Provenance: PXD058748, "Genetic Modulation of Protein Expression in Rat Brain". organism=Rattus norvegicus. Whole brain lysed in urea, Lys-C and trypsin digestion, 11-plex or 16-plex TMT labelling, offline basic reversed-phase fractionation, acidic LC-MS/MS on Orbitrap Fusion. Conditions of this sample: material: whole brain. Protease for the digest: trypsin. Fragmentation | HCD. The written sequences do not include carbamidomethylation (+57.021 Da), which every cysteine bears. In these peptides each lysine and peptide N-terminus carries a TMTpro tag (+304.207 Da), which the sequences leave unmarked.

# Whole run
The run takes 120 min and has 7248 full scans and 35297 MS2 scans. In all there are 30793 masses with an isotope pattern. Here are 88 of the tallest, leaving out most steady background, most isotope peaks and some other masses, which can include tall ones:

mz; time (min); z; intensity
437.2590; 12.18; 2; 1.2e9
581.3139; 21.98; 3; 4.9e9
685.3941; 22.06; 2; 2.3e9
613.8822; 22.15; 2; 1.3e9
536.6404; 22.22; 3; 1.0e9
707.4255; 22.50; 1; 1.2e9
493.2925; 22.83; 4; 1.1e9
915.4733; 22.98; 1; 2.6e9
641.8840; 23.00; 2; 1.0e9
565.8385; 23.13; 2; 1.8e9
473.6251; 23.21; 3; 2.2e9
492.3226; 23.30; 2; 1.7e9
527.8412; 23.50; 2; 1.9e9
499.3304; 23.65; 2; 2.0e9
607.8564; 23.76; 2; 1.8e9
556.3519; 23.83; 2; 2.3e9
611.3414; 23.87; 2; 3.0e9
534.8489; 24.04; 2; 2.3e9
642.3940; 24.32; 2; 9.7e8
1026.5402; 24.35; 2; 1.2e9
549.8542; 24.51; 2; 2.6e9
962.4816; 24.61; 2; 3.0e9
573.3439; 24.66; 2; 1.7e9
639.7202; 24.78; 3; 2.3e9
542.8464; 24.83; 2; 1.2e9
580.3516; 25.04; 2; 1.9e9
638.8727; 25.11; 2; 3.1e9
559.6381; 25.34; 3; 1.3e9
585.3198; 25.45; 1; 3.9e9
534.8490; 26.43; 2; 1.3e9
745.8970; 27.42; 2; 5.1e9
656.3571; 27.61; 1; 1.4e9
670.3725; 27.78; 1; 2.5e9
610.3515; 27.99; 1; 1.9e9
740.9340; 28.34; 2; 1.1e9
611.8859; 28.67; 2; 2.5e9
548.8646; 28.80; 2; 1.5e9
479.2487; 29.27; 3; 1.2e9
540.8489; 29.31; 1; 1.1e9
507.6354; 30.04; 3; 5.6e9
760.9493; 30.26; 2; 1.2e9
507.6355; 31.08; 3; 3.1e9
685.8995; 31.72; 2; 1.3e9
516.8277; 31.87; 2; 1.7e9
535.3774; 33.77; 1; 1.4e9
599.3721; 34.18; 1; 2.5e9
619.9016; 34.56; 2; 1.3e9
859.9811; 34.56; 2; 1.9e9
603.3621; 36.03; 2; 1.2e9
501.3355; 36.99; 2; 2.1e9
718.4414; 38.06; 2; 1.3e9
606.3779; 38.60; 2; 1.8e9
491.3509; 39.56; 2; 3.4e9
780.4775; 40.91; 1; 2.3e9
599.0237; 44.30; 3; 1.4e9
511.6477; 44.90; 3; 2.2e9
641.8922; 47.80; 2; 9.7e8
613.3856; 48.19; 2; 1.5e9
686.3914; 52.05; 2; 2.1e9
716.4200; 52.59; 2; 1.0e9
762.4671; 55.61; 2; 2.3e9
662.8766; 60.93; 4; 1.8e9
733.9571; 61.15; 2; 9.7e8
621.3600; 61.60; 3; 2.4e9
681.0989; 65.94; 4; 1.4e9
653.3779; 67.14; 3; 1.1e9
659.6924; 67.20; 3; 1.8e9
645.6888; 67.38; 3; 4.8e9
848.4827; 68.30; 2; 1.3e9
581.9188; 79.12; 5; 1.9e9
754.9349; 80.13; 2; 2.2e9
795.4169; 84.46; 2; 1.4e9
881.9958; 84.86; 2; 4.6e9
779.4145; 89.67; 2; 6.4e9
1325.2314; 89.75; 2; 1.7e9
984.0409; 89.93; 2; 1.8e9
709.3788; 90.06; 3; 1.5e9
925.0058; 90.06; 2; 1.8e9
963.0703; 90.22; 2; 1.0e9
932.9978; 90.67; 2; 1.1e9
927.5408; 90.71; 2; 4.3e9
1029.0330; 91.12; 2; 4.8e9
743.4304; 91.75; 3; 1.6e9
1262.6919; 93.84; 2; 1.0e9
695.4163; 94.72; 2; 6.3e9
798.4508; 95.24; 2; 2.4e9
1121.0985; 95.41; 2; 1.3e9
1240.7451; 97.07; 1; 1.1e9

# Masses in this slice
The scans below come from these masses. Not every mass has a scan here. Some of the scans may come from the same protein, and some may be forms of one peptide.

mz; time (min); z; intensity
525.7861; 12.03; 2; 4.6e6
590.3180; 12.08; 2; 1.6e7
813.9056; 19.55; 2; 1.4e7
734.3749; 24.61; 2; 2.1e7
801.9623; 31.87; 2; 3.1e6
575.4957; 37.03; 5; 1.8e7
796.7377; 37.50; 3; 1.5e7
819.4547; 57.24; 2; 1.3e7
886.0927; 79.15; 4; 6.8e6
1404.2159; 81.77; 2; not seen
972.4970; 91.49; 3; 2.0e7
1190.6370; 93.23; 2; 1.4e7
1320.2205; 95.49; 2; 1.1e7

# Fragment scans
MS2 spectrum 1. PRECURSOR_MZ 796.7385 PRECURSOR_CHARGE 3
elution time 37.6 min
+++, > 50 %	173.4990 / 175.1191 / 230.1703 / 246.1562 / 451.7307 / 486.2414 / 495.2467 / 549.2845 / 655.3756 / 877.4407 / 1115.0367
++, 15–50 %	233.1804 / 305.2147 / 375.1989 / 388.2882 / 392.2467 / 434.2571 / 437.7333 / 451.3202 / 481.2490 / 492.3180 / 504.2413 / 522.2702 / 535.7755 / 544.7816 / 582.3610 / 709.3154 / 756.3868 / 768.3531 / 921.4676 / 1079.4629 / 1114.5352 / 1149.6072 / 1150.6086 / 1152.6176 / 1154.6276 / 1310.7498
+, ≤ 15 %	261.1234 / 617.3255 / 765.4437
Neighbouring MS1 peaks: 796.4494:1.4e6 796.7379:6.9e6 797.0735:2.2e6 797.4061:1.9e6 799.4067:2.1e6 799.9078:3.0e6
Peaks accounted for: 246.1562 -> y2, 655.3756 -> y8 2+, 877.4407 -> y7, 175.1191 -> y1, 549.2845 -> b2, 305.2147 -> whole tag, 1079.4629 -> b7, 375.1989 -> y3, 434.2571 -> b1, 756.3868 -> b8 2+, 504.2413 -> y4, 709.3154 -> b3, 617.3255 -> y5
Suggested sequence: EDCSPADKPYIEEAR, secure
Source protein: Carboxymethylenebutenolidase homolog (Cmbl, Q7TP52)

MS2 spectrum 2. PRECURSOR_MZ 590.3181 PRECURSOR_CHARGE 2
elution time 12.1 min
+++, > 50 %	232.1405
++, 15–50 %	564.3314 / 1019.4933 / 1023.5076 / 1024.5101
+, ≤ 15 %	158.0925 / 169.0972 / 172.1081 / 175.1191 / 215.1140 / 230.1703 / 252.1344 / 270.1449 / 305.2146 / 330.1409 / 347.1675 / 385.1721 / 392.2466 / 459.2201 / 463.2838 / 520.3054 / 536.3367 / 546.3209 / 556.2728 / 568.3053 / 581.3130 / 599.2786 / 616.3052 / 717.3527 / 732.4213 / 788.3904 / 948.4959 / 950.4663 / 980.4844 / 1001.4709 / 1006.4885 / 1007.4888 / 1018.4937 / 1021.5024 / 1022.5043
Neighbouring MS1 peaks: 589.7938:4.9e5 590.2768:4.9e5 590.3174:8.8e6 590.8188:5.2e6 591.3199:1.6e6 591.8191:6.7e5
Peaks accounted for: 232.1405 -> y2, 564.3314 -> b3, 175.1191 -> y1, 463.2838 -> b2, 616.3052 -> y6, 158.0925 -> y1-NH3, 948.4959 -> b7, 392.2466 -> b1, 215.1140 -> y2-NH3, 599.2786 -> y6-NH3, 385.1721 -> int PATD, 732.4213 -> b5, 546.3209 -> b3-H2O, 270.1449 -> int ATP, 330.1409 -> y3-NH3, 305.2146 -> whole tag, 347.1675 -> y3, 536.3367 -> a3, 788.3904 -> y8, 581.3130 -> parent-H2O 2+, 169.0972 -> int PA, 717.3527 -> y7, 252.1344 -> int ATP-H2O
Suggested sequence: SATPATDGR, secure
Source protein: CaM kinase-like vesicle-associated protein (Camkv, Q63092)

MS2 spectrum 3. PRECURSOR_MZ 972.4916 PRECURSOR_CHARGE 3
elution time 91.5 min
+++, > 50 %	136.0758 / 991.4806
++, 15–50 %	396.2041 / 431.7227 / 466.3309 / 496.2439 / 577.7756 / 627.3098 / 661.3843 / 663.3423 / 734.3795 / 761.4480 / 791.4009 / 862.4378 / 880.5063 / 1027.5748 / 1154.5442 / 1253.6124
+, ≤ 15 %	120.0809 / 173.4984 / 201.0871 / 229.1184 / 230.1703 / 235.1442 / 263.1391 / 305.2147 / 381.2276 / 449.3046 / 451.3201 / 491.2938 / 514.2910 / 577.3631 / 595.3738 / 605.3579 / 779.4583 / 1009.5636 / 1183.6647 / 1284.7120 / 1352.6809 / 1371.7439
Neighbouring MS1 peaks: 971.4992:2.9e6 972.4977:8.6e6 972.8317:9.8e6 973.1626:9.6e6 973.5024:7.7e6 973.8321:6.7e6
Peaks accounted for: 136.0758 -> immonium Y, 991.4806 -> b7, 1154.5442 -> b8, 791.4009 -> b5, 862.4378 -> b6, 663.3423 -> b3, 1253.6124 -> b9, 734.3795 -> b4, 491.2938 -> b1, 451.3201 -> y1, 229.1184 -> int VE, 305.2147 -> whole tag, 120.0809 -> immonium F, 201.0871 -> int AE, 1352.6809 -> b10, 263.1391 -> int YV, 235.1442 -> int YV-CO
Suggested sequence: WGDAGAEYVVESTGIFTTM[Oxidation]EK, secure
Source protein: a variant or close relative of Glyceraldehyde-3-phosphate dehydrogenase (Gapdh, P04797)

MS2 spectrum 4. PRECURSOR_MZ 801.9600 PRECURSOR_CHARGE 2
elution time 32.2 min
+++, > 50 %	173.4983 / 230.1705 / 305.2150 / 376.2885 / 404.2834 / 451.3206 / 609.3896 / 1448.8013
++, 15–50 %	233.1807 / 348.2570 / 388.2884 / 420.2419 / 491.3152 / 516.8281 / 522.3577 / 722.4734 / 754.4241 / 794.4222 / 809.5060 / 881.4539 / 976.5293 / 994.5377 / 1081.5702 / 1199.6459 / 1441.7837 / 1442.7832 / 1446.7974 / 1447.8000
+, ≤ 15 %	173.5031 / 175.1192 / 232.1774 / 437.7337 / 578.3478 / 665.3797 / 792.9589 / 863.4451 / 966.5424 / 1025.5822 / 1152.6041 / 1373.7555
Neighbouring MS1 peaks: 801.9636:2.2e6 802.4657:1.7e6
Peaks accounted for: 404.2834 -> b1, 451.3206 -> y1, 609.3896 -> y3, 305.2150 -> whole tag, 376.2885 -> a1, 881.4539 -> b6, 522.3577 -> y2, 794.4222 -> b5, 1199.6459 -> y9, 1081.5702 -> b8, 994.5377 -> b7, 809.5060 -> y5, 491.3152 -> b2, 722.4734 -> y4, 976.5293 -> b7-H2O, 1152.6041 -> b9, 792.9589 -> parent-H2O 2+, 578.3478 -> b3, 1025.5822 -> y7, 966.5424 -> a7, 665.3797 -> b4, 863.4451 -> b6-H2O
Suggested sequence: VSSSESLSAK, secure
Source protein: Kinase non-catalytic C-lobe domain-containing protein 1 (Kndc1, D4A8Q2)

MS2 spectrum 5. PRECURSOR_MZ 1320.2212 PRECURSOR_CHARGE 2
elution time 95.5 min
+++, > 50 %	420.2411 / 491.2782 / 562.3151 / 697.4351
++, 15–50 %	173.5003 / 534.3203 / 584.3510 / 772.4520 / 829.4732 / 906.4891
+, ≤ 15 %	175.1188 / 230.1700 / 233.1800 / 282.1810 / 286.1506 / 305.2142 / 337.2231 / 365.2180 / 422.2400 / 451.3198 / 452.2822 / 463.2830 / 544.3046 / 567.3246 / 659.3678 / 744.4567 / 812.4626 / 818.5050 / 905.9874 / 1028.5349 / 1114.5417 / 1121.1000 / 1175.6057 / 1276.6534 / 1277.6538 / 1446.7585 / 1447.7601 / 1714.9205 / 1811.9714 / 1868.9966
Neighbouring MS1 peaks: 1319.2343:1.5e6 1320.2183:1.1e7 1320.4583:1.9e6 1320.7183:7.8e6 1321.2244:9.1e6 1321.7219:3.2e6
Peaks accounted for: 562.3151 -> b3, 697.4351 -> y6, 491.2782 -> b2, 420.2411 -> b1, 584.3510 -> y5, 534.3203 -> a3, 829.4732 -> b6, 772.4520 -> b5, 659.3678 -> b4, 175.1188 -> y1, 744.4567 -> a5, 1447.7601 -> y13 isotope, 305.2142 -> whole tag, 567.3246 -> y5-NH3, 463.2830 -> a2, 365.2180 -> int PLGP, 1446.7585 -> y13, 812.4626 -> y7, 1277.6538 -> y11 isotope, 544.3046 -> b3-H2O, 1276.6534 -> y11, 1028.5349 -> y9, 286.1506 -> y2-NH3, 905.9874 -> y17 2+, 1175.6057 -> y10, 282.1810 -> int APL, 422.2400 -> int PPGIG
Suggested sequence: DAAPLGPPGIGLTFSEDIPALQR, secure
Source protein: Leucine zipper putative tumor suppressor 1 (Lzts1, Q8CFC9)

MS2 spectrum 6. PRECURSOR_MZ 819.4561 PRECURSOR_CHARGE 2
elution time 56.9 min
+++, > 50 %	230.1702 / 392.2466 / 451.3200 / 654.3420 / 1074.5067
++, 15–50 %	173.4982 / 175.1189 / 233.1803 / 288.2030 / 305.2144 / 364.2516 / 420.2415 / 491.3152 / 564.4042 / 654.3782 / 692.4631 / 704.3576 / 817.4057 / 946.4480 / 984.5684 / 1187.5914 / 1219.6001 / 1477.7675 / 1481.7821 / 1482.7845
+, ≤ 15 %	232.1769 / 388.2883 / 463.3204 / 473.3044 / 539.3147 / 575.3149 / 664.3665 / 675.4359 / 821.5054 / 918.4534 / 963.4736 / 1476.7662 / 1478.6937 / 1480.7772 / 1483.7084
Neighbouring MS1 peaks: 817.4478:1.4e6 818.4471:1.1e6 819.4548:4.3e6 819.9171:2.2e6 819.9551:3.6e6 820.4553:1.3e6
Peaks accounted for: 451.3200 -> y1, 654.3420 -> b3, 392.2466 -> b1, 1074.5067 -> b6, 305.2144 -> whole tag, 946.4480 -> b5, 564.4042 -> y2, 692.4631 -> y3, 1187.5914 -> b7, 817.4057 -> b4, 984.5684 -> y5, 364.2516 -> a1, 539.3147 -> b2, 675.4359 -> y3-NH3, 821.5054 -> y4, 918.4534 -> a5
Suggested sequence: SFDYEQIK, secure
Source protein: Protocadherin 10 (Pcdh10, D3ZRX7)
Apparently also in the isolation window: DLMVGDEASELR (2+), giving 175.1189 -> y1, 288.2030 -> y2, 575.3149 -> y5, 664.3665 -> b3, 704.3576 -> y6, 1219.6001 -> y11

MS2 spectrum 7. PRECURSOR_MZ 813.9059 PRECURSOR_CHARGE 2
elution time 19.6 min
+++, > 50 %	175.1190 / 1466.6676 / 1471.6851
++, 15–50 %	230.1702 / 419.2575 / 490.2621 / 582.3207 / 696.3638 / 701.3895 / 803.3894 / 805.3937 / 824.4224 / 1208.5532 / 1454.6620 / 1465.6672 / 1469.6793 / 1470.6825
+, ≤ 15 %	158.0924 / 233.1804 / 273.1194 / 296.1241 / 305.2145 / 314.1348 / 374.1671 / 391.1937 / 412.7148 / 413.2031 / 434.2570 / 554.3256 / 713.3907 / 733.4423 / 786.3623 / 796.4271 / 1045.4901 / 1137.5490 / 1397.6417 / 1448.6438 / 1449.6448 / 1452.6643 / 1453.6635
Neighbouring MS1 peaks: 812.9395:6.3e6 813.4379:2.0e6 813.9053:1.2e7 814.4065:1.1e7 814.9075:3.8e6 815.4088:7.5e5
Peaks accounted for: 175.1190 -> y1, 824.4224 -> b4, 803.3894 -> y7, 419.2575 -> b1, 490.2621 -> y4, 696.3638 -> b3, 805.3937 -> parent-NH3 2+, 1208.5532 -> y10, 582.3207 -> b2, 1045.4901 -> y9, 314.1348 -> int PSE, 796.4271 -> a4, 305.2145 -> whole tag, 554.3256 -> a2, 374.1671 -> y3-NH3, 158.0924 -> y1-NH3, 391.1937 -> y3, 786.3623 -> y7-NH3, 1137.5490 -> b7, 413.2031 -> int PSEV, 296.1241 -> int PSE-H2O, 273.1194 -> y2-NH3
Suggested sequence: NYNQPSEVTDR, secure
Source protein: CaM kinase-like vesicle-associated protein (Camkv, Q63092)

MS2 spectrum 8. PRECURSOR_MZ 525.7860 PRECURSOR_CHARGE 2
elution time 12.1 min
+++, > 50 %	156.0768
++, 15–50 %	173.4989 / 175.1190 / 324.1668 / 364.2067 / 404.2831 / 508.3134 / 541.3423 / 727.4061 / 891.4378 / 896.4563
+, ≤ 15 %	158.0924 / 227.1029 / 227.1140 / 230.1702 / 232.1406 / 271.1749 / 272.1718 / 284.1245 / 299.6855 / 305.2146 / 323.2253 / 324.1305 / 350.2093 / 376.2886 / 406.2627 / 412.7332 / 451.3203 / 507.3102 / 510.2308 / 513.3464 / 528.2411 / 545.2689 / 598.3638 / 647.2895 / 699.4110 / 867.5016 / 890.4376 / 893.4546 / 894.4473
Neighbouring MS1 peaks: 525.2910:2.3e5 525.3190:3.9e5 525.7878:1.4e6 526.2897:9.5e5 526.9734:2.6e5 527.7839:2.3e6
Peaks accounted for: 156.0768 -> y1, 404.2831 -> b1, 324.1668 -> y3, 727.4061 -> b4, 364.2067 -> b4 2+, 541.3423 -> b2, 305.2146 -> whole tag, 227.1140 -> y2, 376.2886 -> a1, 412.7332 -> b5 2+, 598.3638 -> b3, 699.4110 -> a4, 324.1305 -> int HGE, 227.1029 -> int EP, 513.3464 -> a2, 284.1245 -> int GEP, 510.2308 -> y5, 647.2895 -> y6
Suggested sequence: VHGEPAH, secure
Source protein: Similar to SUN2 (Predicted), isoform CRA_a (Sun2, A6HST7)

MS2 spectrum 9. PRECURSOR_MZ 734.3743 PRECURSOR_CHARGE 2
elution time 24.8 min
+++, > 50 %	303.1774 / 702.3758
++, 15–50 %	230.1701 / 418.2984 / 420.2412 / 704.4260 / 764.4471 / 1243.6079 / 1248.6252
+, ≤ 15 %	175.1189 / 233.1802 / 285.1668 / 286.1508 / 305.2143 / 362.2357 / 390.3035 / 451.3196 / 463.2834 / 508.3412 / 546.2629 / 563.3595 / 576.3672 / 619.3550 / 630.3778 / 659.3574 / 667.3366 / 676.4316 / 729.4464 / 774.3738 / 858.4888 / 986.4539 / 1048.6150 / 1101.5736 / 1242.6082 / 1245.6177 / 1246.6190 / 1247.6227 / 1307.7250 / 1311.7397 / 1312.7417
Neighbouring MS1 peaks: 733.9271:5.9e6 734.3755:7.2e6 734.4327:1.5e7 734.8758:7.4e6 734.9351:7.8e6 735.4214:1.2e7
Peaks accounted for: 303.1774 -> y2, 702.3758 -> parent-CH4SO 2+, 418.2984 -> b1, 305.2143 -> whole tag, 390.3035 -> a1, 175.1189 -> y1, 1101.5736 -> b7-CH4SO, 546.2629 -> y4, 286.1508 -> y2-NH3, 630.3778 -> b3-CH4SO, 774.3738 -> y6, 729.4464 -> b4-CH4SO, 986.4539 -> y8-CH4SO, 858.4888 -> b5-CH4SO, 285.1668 -> y2-H2O
Suggested sequence: LM[Oxidation]EVEQDQR, secure
Source protein: CaM kinase-like vesicle-associated protein (Camkv, Q63092)

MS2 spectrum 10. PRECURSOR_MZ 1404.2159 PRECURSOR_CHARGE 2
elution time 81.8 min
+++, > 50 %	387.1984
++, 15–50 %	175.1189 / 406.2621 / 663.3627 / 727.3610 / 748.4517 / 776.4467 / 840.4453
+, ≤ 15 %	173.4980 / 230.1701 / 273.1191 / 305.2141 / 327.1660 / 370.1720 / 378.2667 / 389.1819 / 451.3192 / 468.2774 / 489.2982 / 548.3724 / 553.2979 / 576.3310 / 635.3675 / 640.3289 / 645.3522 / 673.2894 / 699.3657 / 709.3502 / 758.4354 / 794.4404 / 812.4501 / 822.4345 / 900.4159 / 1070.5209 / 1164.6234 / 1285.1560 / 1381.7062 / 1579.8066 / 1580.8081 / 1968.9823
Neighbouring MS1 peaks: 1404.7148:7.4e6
Peaks accounted for: 387.1984 -> y3, 663.3627 -> b4-CH4SO, 727.3610 -> b4, 175.1189 -> y1, 776.4467 -> b5-CH4SO, 840.4453 -> b5, 406.2621 -> b1, 812.4501 -> a5, 1580.8081 -> y15 isotope, 305.2141 -> whole tag, 709.3502 -> b4-H2O, 822.4345 -> b5-H2O, 1579.8066 -> y15, 699.3657 -> a4, 576.3310 -> b3-CH4SO, 370.1720 -> y3-NH3, 389.1819 -> int PYQ, 1381.7062 -> y13, 640.3289 -> b3, 378.2667 -> a1, 1070.5209 -> y10, 489.2982 -> b2-CH4SO, 553.2979 -> b2, 327.1660 -> int QPT, 1164.6234 -> b8-CH4SO, 673.2894 -> y6, 273.1191 -> y2-NH3, 900.4159 -> y8
Suggested sequence: TM[Oxidation]SSIPYQPTPTLGLNLGNDPDR, secure
Source protein: Glutamate receptor ionotropic, delta-2 (Grid2, Q63226)

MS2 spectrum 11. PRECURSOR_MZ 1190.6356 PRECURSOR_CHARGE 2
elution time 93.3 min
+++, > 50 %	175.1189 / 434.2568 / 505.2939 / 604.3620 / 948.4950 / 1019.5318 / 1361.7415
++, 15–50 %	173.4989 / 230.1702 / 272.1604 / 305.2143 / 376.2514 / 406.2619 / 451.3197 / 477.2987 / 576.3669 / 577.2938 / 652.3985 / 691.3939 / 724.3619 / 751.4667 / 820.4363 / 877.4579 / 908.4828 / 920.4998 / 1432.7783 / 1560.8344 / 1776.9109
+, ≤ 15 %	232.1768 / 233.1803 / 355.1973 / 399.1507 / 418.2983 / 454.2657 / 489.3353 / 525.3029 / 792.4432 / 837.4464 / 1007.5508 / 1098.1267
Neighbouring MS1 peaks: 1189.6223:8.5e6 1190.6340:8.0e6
Peaks accounted for: 505.2939 -> b2, 434.2568 -> b1, 604.3620 -> b3, 1361.7415 -> y13, 175.1189 -> y1, 1019.5318 -> b8, 948.4950 -> b7, 877.4579 -> b6, 1776.9109 -> y18, 691.3939 -> b4, 305.2143 -> whole tag, 820.4363 -> b5, 1560.8344 -> y16, 406.2619 -> a1, 576.3669 -> a3, 577.2938 -> y5, 1432.7783 -> y14, 724.3619 -> y6, 920.4998 -> a7, 908.4828 -> y8, 477.2987 -> a2, 837.4464 -> y7, 454.2657 -> int PGTVV, 1007.5508 -> y9, 355.1973 -> int PGTV, 525.3029 -> int PGTVVA, 792.4432 -> a5
Suggested sequence: EAVSEGAAPGTVVALFSVTDR, secure
Source protein: Protocadherin 10 (Pcdh10, D3ZRX7)

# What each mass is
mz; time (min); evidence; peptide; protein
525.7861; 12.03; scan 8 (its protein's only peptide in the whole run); VHGEPAH; Sun2 (rests on one peptide)
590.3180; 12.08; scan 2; SATPATDGR; Camkv
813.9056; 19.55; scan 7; NYNQPSEVTDR; Camkv
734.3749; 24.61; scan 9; LM[Oxidation]EVEQDQR; Camkv
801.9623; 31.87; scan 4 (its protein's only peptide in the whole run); VSSSESLSAK; Kndc1 (rests on one peptide)
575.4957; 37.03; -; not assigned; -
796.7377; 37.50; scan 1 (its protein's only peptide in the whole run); EDCSPADKPYIEEAR; Cmbl (rests on one peptide)
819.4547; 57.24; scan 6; SFDYEQIK; Pcdh10
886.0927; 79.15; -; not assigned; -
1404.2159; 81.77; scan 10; TM[Oxidation]SSIPYQPTPTLGLNLGNDPDR; Grid2
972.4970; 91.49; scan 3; WGDAGAEYVVESTGIFTTM[Oxidation]EK; a variant or close relative of Gapdh
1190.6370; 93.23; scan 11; EAVSEGAAPGTVVALFSVTDR; Pcdh10
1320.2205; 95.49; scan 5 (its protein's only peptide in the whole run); DAAPLGPPGIGLTFSEDIPALQR; Lzts1 (rests on one peptide)

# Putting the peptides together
- Scans 2, 7 and 9: 3 peptides of CaM kinase-like vesicle-associated protein (Camkv, Q63092). These scans cover residues 13-23, 266-274 and 428-436 of its 504 residues.
- Scans 6 and 11: 2 peptides of Protocadherin 10 (Pcdh10, D3ZRX7). These scans cover residues 365-385 and 530-537 of its 1088 residues.